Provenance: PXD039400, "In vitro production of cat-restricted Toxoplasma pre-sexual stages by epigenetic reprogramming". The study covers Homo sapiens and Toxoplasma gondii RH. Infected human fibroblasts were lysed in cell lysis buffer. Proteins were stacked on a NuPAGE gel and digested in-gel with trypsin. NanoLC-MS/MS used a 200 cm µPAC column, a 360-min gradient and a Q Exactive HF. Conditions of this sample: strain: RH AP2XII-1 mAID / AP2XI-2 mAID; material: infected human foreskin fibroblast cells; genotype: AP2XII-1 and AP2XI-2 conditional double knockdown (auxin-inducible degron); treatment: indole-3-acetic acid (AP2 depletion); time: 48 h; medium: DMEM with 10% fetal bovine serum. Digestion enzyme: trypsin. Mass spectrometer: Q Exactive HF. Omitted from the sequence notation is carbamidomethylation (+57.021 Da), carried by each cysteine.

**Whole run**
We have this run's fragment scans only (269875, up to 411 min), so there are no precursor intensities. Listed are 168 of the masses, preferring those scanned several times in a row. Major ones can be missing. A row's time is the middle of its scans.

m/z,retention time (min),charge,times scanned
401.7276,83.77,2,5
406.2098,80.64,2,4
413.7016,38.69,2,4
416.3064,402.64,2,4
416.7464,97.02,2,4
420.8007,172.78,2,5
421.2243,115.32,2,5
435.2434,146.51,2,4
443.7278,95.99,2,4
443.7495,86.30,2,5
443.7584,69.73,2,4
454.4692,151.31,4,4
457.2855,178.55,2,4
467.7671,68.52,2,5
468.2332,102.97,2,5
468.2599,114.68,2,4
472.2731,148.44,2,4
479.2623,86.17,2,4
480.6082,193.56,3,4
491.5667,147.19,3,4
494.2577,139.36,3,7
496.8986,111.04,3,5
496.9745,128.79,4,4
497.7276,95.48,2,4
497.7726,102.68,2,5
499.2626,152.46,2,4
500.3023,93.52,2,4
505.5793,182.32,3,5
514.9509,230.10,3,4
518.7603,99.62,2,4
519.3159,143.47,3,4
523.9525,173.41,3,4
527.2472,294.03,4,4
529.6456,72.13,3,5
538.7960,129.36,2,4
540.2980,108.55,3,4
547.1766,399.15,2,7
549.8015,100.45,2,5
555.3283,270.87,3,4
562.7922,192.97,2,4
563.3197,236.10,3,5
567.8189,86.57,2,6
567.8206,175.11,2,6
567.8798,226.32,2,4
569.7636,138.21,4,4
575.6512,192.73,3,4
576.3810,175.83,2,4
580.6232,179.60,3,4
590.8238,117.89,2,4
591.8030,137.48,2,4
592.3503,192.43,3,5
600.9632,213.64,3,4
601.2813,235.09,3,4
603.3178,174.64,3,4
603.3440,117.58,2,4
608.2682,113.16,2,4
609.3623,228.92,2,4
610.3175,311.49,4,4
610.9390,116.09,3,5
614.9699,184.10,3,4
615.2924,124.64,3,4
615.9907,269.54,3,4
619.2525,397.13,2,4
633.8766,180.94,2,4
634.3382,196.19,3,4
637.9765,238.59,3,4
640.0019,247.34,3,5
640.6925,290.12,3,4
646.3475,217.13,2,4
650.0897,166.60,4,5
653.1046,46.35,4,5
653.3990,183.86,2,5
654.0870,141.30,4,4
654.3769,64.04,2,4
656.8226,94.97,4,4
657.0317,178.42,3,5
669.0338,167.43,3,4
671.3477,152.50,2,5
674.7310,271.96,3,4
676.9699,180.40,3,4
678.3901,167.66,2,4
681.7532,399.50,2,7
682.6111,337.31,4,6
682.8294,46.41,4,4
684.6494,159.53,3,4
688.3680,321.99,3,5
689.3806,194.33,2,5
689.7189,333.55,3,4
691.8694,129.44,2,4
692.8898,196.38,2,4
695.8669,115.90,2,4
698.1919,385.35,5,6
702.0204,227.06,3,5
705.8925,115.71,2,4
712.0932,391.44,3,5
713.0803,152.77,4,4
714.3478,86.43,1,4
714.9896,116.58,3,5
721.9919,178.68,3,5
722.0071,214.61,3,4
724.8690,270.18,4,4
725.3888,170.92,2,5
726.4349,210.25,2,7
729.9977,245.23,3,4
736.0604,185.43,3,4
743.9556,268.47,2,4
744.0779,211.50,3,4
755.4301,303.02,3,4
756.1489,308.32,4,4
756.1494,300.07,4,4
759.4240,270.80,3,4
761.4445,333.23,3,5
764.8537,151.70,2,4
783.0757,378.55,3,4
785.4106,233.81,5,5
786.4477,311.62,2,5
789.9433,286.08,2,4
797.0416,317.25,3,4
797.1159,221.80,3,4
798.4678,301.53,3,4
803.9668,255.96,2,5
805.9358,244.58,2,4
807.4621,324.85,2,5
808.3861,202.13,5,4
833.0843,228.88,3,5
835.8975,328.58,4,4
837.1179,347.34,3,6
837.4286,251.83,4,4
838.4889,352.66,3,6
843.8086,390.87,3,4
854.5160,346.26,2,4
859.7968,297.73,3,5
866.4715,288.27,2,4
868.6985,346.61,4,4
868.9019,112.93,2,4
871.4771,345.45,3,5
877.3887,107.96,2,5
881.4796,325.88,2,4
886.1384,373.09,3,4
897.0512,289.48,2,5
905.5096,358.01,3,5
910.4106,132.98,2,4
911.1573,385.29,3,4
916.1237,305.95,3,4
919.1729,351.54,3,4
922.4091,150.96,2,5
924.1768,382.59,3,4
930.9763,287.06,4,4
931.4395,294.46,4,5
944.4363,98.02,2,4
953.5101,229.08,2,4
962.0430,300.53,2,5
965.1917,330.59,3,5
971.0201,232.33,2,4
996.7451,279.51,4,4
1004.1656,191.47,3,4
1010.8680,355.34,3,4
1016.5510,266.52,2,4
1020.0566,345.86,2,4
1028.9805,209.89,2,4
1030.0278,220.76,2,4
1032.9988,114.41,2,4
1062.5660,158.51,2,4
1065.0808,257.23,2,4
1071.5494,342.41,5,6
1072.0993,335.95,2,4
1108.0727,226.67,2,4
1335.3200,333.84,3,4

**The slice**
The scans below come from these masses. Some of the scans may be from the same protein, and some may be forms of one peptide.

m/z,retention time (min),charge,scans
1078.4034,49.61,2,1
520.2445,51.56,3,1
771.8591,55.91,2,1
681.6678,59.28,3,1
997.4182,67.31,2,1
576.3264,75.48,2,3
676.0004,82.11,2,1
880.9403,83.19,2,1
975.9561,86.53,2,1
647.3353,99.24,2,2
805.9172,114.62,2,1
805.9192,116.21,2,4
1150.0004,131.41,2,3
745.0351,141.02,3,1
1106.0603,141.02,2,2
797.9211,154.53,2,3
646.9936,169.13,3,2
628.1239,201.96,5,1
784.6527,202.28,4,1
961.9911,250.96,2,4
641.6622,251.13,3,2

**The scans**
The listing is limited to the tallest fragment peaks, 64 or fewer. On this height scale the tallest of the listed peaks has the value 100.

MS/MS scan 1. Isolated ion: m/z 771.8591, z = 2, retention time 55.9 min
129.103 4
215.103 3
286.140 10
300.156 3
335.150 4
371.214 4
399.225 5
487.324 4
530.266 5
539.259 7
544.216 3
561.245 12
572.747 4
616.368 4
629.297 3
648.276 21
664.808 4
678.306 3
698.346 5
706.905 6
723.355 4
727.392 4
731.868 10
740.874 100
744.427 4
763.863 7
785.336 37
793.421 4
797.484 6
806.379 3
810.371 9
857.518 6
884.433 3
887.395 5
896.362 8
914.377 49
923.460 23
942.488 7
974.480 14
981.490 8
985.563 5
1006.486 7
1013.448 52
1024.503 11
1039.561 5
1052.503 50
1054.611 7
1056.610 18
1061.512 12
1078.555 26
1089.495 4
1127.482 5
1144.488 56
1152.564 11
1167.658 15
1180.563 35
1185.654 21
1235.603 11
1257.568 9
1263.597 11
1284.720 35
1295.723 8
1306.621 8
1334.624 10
Ions assigned: y2 at 335.150, y4 at 561.245, y5 at 648.276, y6 at 785.336, y7 at 914.377, y8 at 1013.448, y9 at 1144.488, y9²⁺ at 572.747, y10 at 1257.568, y11²⁺ at 664.808, b2 at 215.103, b3 at 286.140, b4 at 399.225, b5 at 530.266, y4-NH3 at 544.216, y7-H2O at 896.362, b10-H2O at 1061.512, internal-DAL at 300.156
Match: VDALMVEHSPECR [99%]
Apparently also in the isolation window: KKVEAQLQELQVK, charge 2, m/z 770.96; its peaks: y4 at 487.324, y5 at 616.368, y6 at 744.427, b7 at 797.484, y8 at 985.563, y9 at 1056.610, y10 at 1185.654, y11 at 1284.720

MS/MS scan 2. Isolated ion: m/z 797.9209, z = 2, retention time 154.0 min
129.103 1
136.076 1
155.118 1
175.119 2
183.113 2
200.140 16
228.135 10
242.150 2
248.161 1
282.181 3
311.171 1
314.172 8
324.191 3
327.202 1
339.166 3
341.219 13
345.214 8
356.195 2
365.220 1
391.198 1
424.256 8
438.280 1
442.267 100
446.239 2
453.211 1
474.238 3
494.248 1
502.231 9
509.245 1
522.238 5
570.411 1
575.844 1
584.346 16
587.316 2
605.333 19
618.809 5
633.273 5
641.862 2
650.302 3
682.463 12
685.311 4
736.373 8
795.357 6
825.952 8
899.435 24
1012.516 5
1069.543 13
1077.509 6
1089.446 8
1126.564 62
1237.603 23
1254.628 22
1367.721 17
Ions assigned: y2 at 248.161, y3 at 345.214, y4 at 442.267, y5 at 605.333, y6 at 736.373, y7 at 899.435, y8 at 1012.516, y9 at 1069.543, y10 at 1126.564, y11 at 1254.628, b2 at 228.135, b3 at 341.219, y1-H2O at 129.103, y3-H2O at 327.202, y4-H2O at 424.256, y5-H2O at 587.316, y11-NH3 at 1237.603, y11-H2O²⁺ at 618.809, b3-NH3 at 324.191, a2 at 200.140, internal-LQ at 242.150, internal-LQGG at 356.195, internal-GGIY at 391.198, imm(Y) at 136.076
Match: NLLQGGIYMYPPTK [99%]

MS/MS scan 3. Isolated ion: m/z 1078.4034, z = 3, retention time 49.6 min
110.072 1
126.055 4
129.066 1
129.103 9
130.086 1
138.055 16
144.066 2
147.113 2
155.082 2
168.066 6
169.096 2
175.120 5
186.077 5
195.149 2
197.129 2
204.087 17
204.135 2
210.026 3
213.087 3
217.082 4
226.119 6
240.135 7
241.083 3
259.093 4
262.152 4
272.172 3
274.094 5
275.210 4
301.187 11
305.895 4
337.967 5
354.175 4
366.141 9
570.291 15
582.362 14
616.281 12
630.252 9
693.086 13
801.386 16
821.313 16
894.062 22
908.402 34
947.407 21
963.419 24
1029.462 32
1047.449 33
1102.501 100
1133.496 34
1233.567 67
Ions assigned: no assignments
Match: not identified

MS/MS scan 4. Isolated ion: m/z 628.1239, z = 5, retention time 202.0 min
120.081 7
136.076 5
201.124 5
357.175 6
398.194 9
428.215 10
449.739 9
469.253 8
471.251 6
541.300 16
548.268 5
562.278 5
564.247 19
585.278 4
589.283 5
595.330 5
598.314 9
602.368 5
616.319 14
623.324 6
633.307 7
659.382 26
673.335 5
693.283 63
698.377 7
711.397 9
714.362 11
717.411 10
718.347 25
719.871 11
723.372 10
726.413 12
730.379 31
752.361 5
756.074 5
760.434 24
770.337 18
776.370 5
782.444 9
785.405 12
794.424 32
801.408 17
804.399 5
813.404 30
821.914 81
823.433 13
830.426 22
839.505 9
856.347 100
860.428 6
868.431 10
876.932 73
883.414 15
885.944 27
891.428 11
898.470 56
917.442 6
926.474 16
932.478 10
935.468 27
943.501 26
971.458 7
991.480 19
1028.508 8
Ions assigned: y4 at 469.253, y5 at 616.319, y7 at 830.426, y8 at 943.501, y14²⁺ at 821.914, y15²⁺ at 885.944, y16²⁺ at 935.468, b5 at 428.215, b6 at 541.300, b8 at 711.397, b9 at 782.444, y8-NH3 at 926.474, y12-H2O²⁺ at 719.871, y15-H2O²⁺ at 876.932, internal-GLAD at 357.175, imm(F) at 120.081
Match: AGLADILGAAGNQNVQGEEQQKLDVFANHK picked at isotope +1 [75%] or AGLADILGAAGNQN(+0.98)VQGEEQQKLDVFANHK [5%] or AGLADILGAAGN(+0.98)QNVQGEEQQKLDVFANHK [5%]

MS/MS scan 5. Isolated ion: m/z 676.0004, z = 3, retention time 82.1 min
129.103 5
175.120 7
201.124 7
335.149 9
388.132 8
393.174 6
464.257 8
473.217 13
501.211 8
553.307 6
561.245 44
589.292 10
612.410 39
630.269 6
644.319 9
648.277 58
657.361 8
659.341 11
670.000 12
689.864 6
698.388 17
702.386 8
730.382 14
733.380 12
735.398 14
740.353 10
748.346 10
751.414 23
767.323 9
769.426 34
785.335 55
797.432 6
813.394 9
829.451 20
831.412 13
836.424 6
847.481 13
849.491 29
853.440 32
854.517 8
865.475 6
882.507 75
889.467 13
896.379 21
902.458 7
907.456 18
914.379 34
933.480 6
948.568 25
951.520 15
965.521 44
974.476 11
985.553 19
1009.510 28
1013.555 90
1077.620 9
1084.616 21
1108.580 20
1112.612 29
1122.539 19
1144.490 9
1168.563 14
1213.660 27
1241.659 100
Against scan 1, the neutral mass is about 483.28 Da heavier. Recurring here: that scan's y2, y4, y5, y6, y7 and y9. Moved by the same mass: scan 1's b2 to 698.388 (b6 here), b3 to 769.426 (b7 here), b4 to 882.507 (b8 here), b5 to 1013.555 (b9 here).
Ions assigned: y1 at 175.120, y2 at 335.149, y4 at 561.245, y5 at 648.277, y6 at 785.335, y6²⁺ at 393.174, y7 at 914.379, y9 at 1144.490, b6 at 698.388, b7 at 769.426, b8 at 882.507, b9 at 1013.555, b10 at 1112.612, b11 at 1241.659, b12²⁺ at 689.864, b13²⁺ at 733.380, y5-H2O at 630.269, y6-H2O at 767.323, y7-H2O at 896.379, b7-H2O at 751.414, b8-NH3 at 865.475, a8 at 854.517, a9 at 985.553, a10 at 1084.616, a11 at 1213.660, p-H2O³⁺ at 670.000
Match: LVDRVDALMVEHSPECR [99%]

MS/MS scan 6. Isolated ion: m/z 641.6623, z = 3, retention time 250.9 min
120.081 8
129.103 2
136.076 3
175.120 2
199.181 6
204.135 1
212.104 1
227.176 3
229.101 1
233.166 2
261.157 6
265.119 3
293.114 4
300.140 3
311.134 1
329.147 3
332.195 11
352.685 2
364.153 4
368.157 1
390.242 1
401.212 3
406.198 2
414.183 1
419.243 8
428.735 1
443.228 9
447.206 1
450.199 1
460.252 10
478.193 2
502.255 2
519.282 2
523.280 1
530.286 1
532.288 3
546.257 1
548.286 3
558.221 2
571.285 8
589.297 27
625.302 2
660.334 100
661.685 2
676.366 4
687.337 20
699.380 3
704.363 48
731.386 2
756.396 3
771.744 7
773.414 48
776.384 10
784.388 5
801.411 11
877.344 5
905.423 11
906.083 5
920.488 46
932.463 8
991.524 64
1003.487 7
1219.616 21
Ions assigned: y2 at 204.135, y3 at 261.157, y4 at 332.195, y5 at 460.252, y6 at 589.297, y7 at 660.334, y8 at 773.414, y9 at 920.488, y10 at 991.524, y12 at 1219.616, b2 at 227.176, b3 at 390.242, b4 at 519.282, b6 at 704.363, b7 at 801.411, b8 at 932.463, b9 at 1003.487, y1-H2O at 129.103, y5-NH3 at 443.228, y6-H2O at 571.285, y8-NH3 at 756.396, b6-NH3 at 687.337, b7-NH3 at 784.388, a2 at 199.181, a6 at 676.366, internal-NP at 212.104, internal-PM at 229.101, internal-YE-CO at 265.119, internal-YE at 293.114, internal-PMA at 300.140, internal-AEQ-H2O at 311.134, internal-AEQ at 329.147, internal-YEA at 364.153, internal-LYE at 406.198, internal-ANPM at 414.183, internal-PMAF at 447.206, internal-YEAN at 478.193, imm(F) at 120.081, imm(Y) at 136.076
Match: LLYEANPMAFLAEQAGGK [99%]

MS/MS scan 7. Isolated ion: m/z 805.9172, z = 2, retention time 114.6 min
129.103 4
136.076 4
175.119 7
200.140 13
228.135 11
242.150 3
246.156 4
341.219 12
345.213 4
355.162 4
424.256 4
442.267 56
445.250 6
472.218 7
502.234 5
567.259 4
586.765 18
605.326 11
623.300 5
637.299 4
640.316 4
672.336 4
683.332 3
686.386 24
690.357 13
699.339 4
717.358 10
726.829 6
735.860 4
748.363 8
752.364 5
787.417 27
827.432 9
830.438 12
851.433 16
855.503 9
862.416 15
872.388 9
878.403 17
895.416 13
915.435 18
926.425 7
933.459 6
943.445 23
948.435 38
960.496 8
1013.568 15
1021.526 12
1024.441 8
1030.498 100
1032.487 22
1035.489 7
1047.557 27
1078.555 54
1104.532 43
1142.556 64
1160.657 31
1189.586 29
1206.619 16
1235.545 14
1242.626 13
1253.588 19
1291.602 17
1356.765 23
Against scan 2, this peptide measures about 15.99 Da heavier. Recurring here: that scan's b2, b3, y3, y4 and y5. Shifted by that mass: scan 2's y6 to 752.364, y7 to 915.435, y10 to 1142.556.
Ions assigned: y3 at 345.213, y4 at 442.267, y5 at 605.326, y6 at 752.364, y7 at 915.435, y10 at 1142.556, b2 at 228.135, b3 at 341.219, y1-H2O at 129.103, y4-H2O at 424.256, y7-CH4SO at 851.433, y10-CH4SO at 1078.555, y11-CH4SO at 1206.619, y11-NH3 at 1253.588, a2 at 200.140, imm(Y) at 136.076
Match: NLLQGGIYM(+15.99)YPPTK [99%]
Apparently also in the isolation window: AFVWGVAESTDAAQR, charge 2, m/z 804.40; its peaks: y1 at 175.119, y4 at 445.250, y7 at 748.363, y9 at 948.435, y11 at 1104.532

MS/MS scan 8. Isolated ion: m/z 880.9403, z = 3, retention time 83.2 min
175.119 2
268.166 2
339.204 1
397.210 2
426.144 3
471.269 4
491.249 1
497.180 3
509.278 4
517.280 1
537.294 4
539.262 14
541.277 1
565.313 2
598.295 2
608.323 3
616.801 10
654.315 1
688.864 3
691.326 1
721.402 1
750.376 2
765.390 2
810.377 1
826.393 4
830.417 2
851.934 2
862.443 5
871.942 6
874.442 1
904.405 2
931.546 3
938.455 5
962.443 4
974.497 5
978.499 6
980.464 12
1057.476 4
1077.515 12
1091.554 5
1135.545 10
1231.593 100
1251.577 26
Ions assigned: no assignments
Match: no confident match
Some peaks fit a peptide that may have been co-isolated: TGTPGLPGPPGPMGPPGDR, charge 2, m/z 879.44; its peaks: y1 at 175.119, y5 at 541.277, y6 at 598.295, y8 at 826.393, y10 at 980.464, y11 at 1077.515, y13 at 1231.593

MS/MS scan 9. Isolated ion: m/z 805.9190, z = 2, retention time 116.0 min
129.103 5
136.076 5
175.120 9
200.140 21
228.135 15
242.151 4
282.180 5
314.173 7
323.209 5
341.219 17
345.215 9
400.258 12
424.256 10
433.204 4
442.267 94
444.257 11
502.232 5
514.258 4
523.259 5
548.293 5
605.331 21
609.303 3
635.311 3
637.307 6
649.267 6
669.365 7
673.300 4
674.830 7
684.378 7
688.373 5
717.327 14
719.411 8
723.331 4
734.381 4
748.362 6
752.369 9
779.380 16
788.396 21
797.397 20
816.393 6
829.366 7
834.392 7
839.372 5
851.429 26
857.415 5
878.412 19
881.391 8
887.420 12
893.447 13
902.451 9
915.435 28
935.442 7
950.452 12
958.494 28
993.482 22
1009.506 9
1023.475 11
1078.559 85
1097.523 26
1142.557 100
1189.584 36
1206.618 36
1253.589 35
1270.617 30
The same precursor as scan 7. Recurring here: scan 7's b2, b3, y3, y4, y5, y6, y7 and y10.
Ions assigned: y3 at 345.215, y4 at 442.267, y5 at 605.331, y6 at 752.369, y7 at 915.435, y10 at 1142.557, y11 at 1270.617, b2 at 228.135, b3 at 341.219, y1-H2O at 129.103, y4-H2O at 424.256, y6-CH4SO at 688.373, y7-CH4SO at 851.429, y10-CH4SO at 1078.559, y11-CH4SO at 1206.618, y11-NH3 at 1253.589, b3-H2O at 323.209, a2 at 200.140, internal-LQ at 242.151, imm(Y) at 136.076
Match: NLLQGGIYM(+15.99)YPPTK [99%]

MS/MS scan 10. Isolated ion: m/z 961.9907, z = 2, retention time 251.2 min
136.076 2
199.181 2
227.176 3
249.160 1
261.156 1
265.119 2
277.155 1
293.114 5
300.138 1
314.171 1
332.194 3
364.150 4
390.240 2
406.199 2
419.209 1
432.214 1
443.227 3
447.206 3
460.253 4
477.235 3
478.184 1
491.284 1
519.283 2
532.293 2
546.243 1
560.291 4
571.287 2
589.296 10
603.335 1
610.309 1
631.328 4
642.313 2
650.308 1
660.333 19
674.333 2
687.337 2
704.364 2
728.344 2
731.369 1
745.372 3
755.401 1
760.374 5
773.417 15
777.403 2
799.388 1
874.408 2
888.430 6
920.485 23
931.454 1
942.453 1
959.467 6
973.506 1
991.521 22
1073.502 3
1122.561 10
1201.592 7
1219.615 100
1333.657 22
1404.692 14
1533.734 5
The same neutral mass as scan 6, at another charge and at about the same time. Recurring here: scan 6's y4, y5, y6, y7, y8, y9, y10 and y12.
Ions assigned: y3 at 261.156, y4 at 332.194, y5 at 460.253, y6 at 589.296, y7 at 660.333, y8 at 773.417, y9 at 920.485, y10 at 991.521, y11 at 1122.561, y12 at 1219.615, y12²⁺ at 610.309, y13 at 1333.657, y14 at 1404.692, y15 at 1533.734, b2 at 227.176, b3 at 390.240, b4 at 519.283, b6 at 704.364, y5-NH3 at 443.227, y6-H2O at 571.287, y8-H2O at 755.401, y10-H2O at 973.506, b6-NH3 at 687.337, a2 at 199.181, a4 at 491.284, internal-LY-CO at 249.160, internal-YE-CO at 265.119, internal-LY at 277.155, internal-YE at 293.114, internal-PMA at 300.138, internal-LAE at 314.171, internal-YEA at 364.150, internal-LYE at 406.199, internal-PMAF at 447.206, internal-LYEA at 477.235, internal-PMAFL at 560.291, internal-PMAFLA at 631.328, imm(Y) at 136.076
Match: LLYEANPMAFLAEQAGGK [99%]

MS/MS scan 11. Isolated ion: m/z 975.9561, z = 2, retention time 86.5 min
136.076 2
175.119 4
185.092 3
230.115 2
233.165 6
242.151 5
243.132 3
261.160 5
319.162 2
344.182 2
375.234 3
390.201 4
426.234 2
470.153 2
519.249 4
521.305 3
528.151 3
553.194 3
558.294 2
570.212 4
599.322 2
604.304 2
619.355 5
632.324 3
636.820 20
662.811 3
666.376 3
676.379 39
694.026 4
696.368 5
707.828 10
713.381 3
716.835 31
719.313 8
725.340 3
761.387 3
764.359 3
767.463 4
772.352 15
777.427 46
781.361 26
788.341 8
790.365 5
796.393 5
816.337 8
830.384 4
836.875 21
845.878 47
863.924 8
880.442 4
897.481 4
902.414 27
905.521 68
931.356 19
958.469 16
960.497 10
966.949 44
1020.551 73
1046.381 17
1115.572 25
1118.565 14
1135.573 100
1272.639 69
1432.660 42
Ions assigned: y1 at 175.119, y3 at 375.234, y5 at 619.355, y6 at 676.379, y7 at 777.427, y8 at 905.521, y9 at 1020.551, y10 at 1135.573, y11 at 1272.639, y11²⁺ at 636.820, y12 at 1432.660, y12²⁺ at 716.835, y13²⁺ at 781.361, y14²⁺ at 845.878, y15²⁺ at 902.414, b2 at 261.160, b3 at 390.201, b4 at 519.249, b6 at 816.337, b7 at 931.356, b8 at 1046.381, y12-H2O²⁺ at 707.828, y13-H2O²⁺ at 772.352, y14-H2O²⁺ at 836.875, a2 at 233.165, a6 at 788.341, p-H2O²⁺ at 966.949, internal-LE at 243.132, internal-CHDD at 528.151
Match: FLEECHDDKTGPFSLR [99%]

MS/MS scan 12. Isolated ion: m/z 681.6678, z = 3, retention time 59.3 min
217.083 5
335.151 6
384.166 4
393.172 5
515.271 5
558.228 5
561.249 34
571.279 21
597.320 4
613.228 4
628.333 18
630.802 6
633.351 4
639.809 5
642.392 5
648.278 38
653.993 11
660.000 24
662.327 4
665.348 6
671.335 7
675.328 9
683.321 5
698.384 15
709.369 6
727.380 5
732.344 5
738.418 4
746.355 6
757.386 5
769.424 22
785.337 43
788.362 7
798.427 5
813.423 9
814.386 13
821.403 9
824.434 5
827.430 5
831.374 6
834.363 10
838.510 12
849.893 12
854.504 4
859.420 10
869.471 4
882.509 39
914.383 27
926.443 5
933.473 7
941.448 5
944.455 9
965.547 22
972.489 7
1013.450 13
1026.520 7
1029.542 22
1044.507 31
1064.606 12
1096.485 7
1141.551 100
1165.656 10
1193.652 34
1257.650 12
Ions assigned: y2 at 335.151, y4 at 561.249, y5 at 648.278, y6 at 785.337, y6²⁺ at 393.172, y7 at 914.383, y8 at 1013.450, b6 at 698.384, b7 at 769.424, b8 at 882.509, b9 at 1029.542, b9²⁺ at 515.271, b11 at 1257.650, y6-H2O²⁺ at 384.166, y9-CH4SO at 1096.485, b9-CH4SO at 965.547, b10-CH4SO at 1064.606, b11-CH4SO at 1193.652, p-CH4SO³⁺ at 660.000, p-H2O³⁺ at 675.328
Match: LVDRVDALM(+15.99)VEHSPECR picked at isotope +1 [99%]

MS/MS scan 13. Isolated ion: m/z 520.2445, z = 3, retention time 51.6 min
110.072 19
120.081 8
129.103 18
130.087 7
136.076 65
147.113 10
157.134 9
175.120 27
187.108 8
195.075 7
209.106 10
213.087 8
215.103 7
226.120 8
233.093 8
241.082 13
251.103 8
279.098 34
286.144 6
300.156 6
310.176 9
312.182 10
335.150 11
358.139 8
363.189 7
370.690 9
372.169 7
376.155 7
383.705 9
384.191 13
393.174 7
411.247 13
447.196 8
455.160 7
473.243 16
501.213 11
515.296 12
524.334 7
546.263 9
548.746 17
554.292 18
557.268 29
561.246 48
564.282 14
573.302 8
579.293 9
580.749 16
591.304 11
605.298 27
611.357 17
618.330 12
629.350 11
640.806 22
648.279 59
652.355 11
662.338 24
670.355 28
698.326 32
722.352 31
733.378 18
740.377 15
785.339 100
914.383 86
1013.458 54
Relative to scan 1, this peptide measures about 16.01 Da heavier. Shared peaks include that scan's b2, b3, y2, y4, y5, y6, y7 and y8. Shifted by that mass, divided by the ion's charge: that scan's b5 to 546.263, y9²⁺ to 580.749.
Ions assigned: y1 at 175.120, y2 at 335.150, y4 at 561.246, y5 at 648.279, y6 at 785.339, y6²⁺ at 393.174, y7 at 914.383, y8 at 1013.458, y9²⁺ at 580.749, b2 at 215.103, b3 at 286.144, b5 at 546.263, y9-CH4SO²⁺ at 548.746, a2 at 187.108, internal-DAL at 300.156, internal-M(+15.99)VE at 376.155, internal-DALM(+15.99) at 447.196, imm(H) at 110.072
Match: VDALM(+15.99)VEHSPECR [90%]

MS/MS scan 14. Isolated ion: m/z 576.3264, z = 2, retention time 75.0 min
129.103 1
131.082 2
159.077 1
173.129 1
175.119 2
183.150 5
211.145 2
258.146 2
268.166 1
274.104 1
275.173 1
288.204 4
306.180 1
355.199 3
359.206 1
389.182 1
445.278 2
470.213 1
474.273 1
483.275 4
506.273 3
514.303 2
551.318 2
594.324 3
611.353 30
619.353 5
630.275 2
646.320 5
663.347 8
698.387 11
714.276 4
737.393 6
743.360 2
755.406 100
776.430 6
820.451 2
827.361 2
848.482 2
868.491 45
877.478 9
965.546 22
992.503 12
Ions assigned: y1 at 175.119, y2 at 288.204, y4 at 514.303, y5 at 611.353, y5²⁺ at 306.180, y6 at 698.387, y7 at 755.406, y8 at 868.491, y9 at 965.546, y9²⁺ at 483.275, y5-NH3 at 594.324, y7-H2O at 737.393, y9-H2O²⁺ at 474.273, internal-PL-CO at 183.150, internal-PL at 211.145, internal-LGS at 258.146, internal-PLG at 268.166, internal-SPLG at 355.199
Match: VSPLGSPPELR [99%]

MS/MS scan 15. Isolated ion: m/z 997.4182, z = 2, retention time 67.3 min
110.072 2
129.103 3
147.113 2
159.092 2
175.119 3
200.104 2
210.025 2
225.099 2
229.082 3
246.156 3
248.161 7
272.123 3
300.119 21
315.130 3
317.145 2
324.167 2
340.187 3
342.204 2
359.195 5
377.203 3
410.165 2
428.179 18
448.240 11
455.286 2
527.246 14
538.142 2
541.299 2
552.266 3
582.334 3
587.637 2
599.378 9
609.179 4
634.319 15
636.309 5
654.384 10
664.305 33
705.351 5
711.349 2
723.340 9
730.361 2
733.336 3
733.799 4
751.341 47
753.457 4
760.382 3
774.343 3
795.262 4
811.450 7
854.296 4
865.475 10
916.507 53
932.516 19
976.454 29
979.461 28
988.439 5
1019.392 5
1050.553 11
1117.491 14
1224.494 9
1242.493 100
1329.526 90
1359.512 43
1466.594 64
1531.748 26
Ions assigned: no assignments
Match: no peptide assigned

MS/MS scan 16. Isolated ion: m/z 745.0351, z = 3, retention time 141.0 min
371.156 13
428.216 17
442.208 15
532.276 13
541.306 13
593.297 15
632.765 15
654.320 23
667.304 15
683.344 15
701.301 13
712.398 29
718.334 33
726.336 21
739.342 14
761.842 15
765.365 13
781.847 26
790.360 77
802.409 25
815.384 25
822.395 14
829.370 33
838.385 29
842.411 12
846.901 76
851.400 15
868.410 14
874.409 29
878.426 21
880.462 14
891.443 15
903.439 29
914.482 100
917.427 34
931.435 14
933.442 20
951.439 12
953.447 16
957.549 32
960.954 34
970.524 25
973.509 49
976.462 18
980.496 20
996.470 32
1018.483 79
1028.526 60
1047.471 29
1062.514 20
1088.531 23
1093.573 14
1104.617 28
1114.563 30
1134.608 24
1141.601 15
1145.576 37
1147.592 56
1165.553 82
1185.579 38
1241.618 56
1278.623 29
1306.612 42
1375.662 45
Ions assigned: y4 at 532.276, y13²⁺ at 726.336, y14²⁺ at 761.842, y15²⁺ at 790.360, y16²⁺ at 846.901, y17²⁺ at 903.439, y18²⁺ at 960.954, y19²⁺ at 996.470, b5 at 428.216, b6 at 541.306, y15-NH3²⁺ at 781.847, y16-NH3²⁺ at 838.385, b13-H2O at 1134.608, p-NH3³⁺ at 739.342
Match: AGLADILGAAGNQNVQGEEQQK plus a sodium ion in place of a proton (+21.982 Da), site not determined [40%]

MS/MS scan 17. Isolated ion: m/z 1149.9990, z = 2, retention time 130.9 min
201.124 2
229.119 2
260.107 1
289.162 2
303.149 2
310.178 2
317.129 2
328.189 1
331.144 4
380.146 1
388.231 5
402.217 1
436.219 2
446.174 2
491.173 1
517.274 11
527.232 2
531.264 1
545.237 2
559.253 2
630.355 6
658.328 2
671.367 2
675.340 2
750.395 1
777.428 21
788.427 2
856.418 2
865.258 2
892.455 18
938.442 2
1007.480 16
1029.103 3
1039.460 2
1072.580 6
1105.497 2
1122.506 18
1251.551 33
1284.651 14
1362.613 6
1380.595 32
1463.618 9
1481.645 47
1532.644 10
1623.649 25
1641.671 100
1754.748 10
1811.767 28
Ions assigned: y2 at 289.162, y3 at 388.231, y4 at 517.274, y5 at 630.355, y6 at 777.428, y7 at 892.455, y8 at 1007.480, y9 at 1122.506, y10 at 1251.551, y11 at 1380.595, y12 at 1481.645, y13 at 1641.671, y14 at 1754.748, y15 at 1811.767, b2 at 229.119, b3 at 328.189, b5 at 545.237, b6 at 658.328, y12-H2O at 1463.618, y13-H2O at 1623.649, b3-H2O at 310.178, b5-H2O at 527.232, a2 at 201.124, internal-VC at 260.107, internal-VCG at 317.129, internal-CGI at 331.144, internal-CGIC at 491.173
Match: EVVCGICTEEDDDFIEVNR [99%]

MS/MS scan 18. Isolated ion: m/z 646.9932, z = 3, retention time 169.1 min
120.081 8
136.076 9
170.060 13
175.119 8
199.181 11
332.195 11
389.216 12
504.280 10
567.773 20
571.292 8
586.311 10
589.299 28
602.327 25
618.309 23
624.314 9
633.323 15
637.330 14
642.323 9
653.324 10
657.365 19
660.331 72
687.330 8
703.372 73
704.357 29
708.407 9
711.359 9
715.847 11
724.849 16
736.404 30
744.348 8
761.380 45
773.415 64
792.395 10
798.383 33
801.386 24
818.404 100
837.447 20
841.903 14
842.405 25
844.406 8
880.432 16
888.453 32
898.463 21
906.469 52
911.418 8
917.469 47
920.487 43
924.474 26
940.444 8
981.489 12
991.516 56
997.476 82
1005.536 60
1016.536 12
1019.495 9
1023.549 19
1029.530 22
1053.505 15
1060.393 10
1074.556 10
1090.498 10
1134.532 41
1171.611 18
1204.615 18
Against scan 10, the neutral mass is about 15.99 Da heavier. The peaks in common include scan 10's b6, y4, y6, y7, y8, y9 and y10. Shifted by that mass, divided by the ion's charge: scan 10's y12²⁺ to 618.309.
Ions assigned: y4 at 332.195, y6 at 589.299, y7 at 660.331, y8 at 773.415, y9 at 920.487, y10 at 991.516, y12²⁺ at 618.309, b6 at 704.357, b9 at 1019.495, y6-H2O at 571.292, y7-H2O at 642.323, y11-CH4SO at 1074.556, y12-CH4SO at 1171.611, y12-CH4SO²⁺ at 586.311, b6-NH3 at 687.330, a2 at 199.181, imm(F) at 120.081, imm(Y) at 136.076
Match: LLYEANPM(+15.99)AFLAEQAGGK [90%]

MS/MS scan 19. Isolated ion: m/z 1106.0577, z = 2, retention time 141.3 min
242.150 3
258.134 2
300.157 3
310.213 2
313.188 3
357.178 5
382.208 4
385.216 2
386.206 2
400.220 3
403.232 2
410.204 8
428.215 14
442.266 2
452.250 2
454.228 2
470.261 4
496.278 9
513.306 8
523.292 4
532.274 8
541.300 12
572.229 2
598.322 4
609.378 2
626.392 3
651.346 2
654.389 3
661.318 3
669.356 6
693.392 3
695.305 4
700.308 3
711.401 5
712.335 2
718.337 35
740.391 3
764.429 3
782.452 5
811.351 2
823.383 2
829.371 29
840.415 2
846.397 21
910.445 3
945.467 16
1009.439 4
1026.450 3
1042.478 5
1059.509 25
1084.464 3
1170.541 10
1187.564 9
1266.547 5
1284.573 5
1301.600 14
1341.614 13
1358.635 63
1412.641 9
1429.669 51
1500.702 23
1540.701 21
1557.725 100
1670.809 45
Ions assigned: y3 at 403.232, y4 at 532.274, y5 at 661.318, y6 at 718.337, y7 at 846.397, y8 at 945.467, y9 at 1059.509, y10 at 1187.564, y11 at 1301.600, y12 at 1358.635, y13 at 1429.669, y14 at 1500.702, y15 at 1557.725, y16 at 1670.809, b3 at 242.150, b4 at 313.188, b5 at 428.215, b6 at 541.300, b7 at 654.389, b8 at 711.401, b9 at 782.452, y3-NH3 at 386.206, y7-NH3 at 829.371, y9-NH3 at 1042.478, y10-NH3 at 1170.541, y11-NH3 at 1284.573, y12-NH3 at 1341.614, y13-NH3 at 1412.641, y15-NH3 at 1540.701, b5-H2O at 410.204, b6-H2O at 523.292, b8-H2O at 693.392, b9-H2O at 764.429, a5 at 400.220, a6 at 513.306, a7 at 626.392, internal-LAD at 300.157, internal-GLAD at 357.178
Match: AGLADILGAAGNQNVQGEEQQK [99%]

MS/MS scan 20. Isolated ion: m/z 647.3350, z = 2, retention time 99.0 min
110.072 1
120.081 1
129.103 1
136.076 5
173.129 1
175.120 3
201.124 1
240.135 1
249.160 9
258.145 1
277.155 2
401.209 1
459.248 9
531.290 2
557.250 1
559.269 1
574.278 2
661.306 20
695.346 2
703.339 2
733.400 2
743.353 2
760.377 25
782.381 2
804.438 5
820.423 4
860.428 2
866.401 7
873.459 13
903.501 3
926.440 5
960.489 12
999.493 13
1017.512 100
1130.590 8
Ions assigned: y1 at 175.120, y3 at 459.248, y4 at 574.278, y5 at 661.306, y6 at 760.377, y7 at 873.459, y8 at 960.489, y9 at 1017.512, y10 at 1130.590, b2 at 277.155, y4-NH3 at 557.250, y6-NH3 at 743.353, y9-H2O at 999.493, a2 at 249.160, internal-SL-CO at 173.129, internal-SL at 201.124, internal-IGS-H2O at 240.135, internal-IGS at 258.145, imm(H) at 110.072, imm(F) at 120.081, imm(Y) at 136.076
Match: YIGSLVSDFHR [99%]

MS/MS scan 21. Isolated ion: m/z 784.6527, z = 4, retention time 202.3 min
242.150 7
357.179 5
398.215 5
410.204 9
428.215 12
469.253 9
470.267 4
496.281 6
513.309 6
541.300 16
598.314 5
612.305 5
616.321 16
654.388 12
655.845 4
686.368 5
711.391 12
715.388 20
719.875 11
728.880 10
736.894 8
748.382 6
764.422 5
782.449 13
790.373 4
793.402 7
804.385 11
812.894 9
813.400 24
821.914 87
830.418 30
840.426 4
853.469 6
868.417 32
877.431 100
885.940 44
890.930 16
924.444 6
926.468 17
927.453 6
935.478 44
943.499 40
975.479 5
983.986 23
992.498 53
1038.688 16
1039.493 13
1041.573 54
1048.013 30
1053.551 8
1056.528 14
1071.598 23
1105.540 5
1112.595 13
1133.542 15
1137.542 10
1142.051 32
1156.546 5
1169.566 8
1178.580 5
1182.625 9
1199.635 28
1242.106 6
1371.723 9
Relative to scan 19, the neutral mass is about 924.48 Da heavier. The peaks in common include scan 19's b3, b5, b6, b7 and b9.
Ions assigned: y3 at 398.215, y4 at 469.253, y5 at 616.321, y6 at 715.388, y7 at 830.418, y8 at 943.499, y9 at 1071.598, y12²⁺ at 728.880, y13²⁺ at 793.402, y14²⁺ at 821.914, y15²⁺ at 885.940, y16²⁺ at 935.478, y17²⁺ at 992.498, y18²⁺ at 1056.528, y20²⁺ at 1142.051, b3 at 242.150, b5 at 428.215, b6 at 541.300, b7 at 654.388, b9 at 782.449, b10 at 853.469, y7-NH3 at 813.400, y8-NH3 at 926.468, y10-NH3 at 1182.625, y11-NH3²⁺ at 655.845, y12-H2O²⁺ at 719.875, y15-NH3²⁺ at 877.431, y17-NH3²⁺ at 983.986, y18-NH3²⁺ at 1048.013, y20-NH3²⁺ at 1133.542, b5-H2O at 410.204, b9-H2O at 764.422, internal-GLAD at 357.179
Match: AGLADILGAAGNQNVQGEEQQKLDVFANHK [99%]

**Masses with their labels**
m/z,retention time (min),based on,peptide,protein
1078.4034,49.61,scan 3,unknown,-
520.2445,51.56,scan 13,VDALM(+15.99)VEHSPECR,fructose-bisphosphatase (A0A0F7VES8)
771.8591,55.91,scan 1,VDALMVEHSPECR,fructose-bisphosphatase (A0A0F7VES8)
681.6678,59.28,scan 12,LVDRVDALM(+15.99)VEHSPECR picked at isotope +1,fructose-bisphosphatase (A0A0F7VES8)
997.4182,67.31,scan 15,unknown,-
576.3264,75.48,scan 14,VSPLGSPPELR,fructose-bisphosphatase (A0A0F7VES8)
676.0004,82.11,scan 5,LVDRVDALMVEHSPECR,fructose-bisphosphatase (A0A0F7VES8)
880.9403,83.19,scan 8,unknown,-
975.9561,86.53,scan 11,FLEECHDDKTGPFSLR,fructose-bisphosphatase (A0A0F7VES8)
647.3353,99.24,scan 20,YIGSLVSDFHR,fructose-bisphosphatase (A0A0F7VES8)
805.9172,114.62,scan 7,NLLQGGIYM(+15.99)YPPTK,fructose-bisphosphatase (A0A0F7VES8)
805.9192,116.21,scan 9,NLLQGGIYM(+15.99)YPPTK,fructose-bisphosphatase (A0A0F7VES8)
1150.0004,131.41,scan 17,EVVCGICTEEDDDFIEVNR,fructose-bisphosphatase (A0A0F7VES8)
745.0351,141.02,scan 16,AGLADILGAAGNQNVQGEEQQK with a sodium ion in place of a proton (+21.982 Da) (unlocalised) (only a guess),"fructose-bisphosphatase (A0A0F7VES8), if the peptide is right"
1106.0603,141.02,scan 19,AGLADILGAAGNQNVQGEEQQK,fructose-bisphosphatase (A0A0F7VES8)
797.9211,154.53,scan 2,NLLQGGIYMYPPTK,fructose-bisphosphatase (A0A0F7VES8)
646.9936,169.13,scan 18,LLYEANPM(+15.99)AFLAEQAGGK,fructose-bisphosphatase (A0A0F7VES8)
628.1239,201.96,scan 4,AGLADILGAAGNQNVQGEEQQKLDVFANHK picked at isotope +1 (uncertain),fructose-bisphosphatase (A0A0F7VES8)
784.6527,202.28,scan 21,AGLADILGAAGNQNVQGEEQQKLDVFANHK,fructose-bisphosphatase (A0A0F7VES8)
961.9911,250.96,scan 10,LLYEANPMAFLAEQAGGK,fructose-bisphosphatase (A0A0F7VES8)
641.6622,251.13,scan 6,LLYEANPMAFLAEQAGGK,fructose-bisphosphatase (A0A0F7VES8)

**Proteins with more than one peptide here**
- Scans 1, 2, 4, 5, 6, 7, 9, 10, 11, 12, 13, 14, 17, 18, 19, 20 and 21: 10 peptides of fructose-bisphosphatase (BN1205_004290, A0A0F7VES8, Toxoplasma gondii). These scans cover residues 83-112, 121-139, 172-182, 258-298, 307-324 and 353-369 of its 381 residues. Scan 16 may belong here too.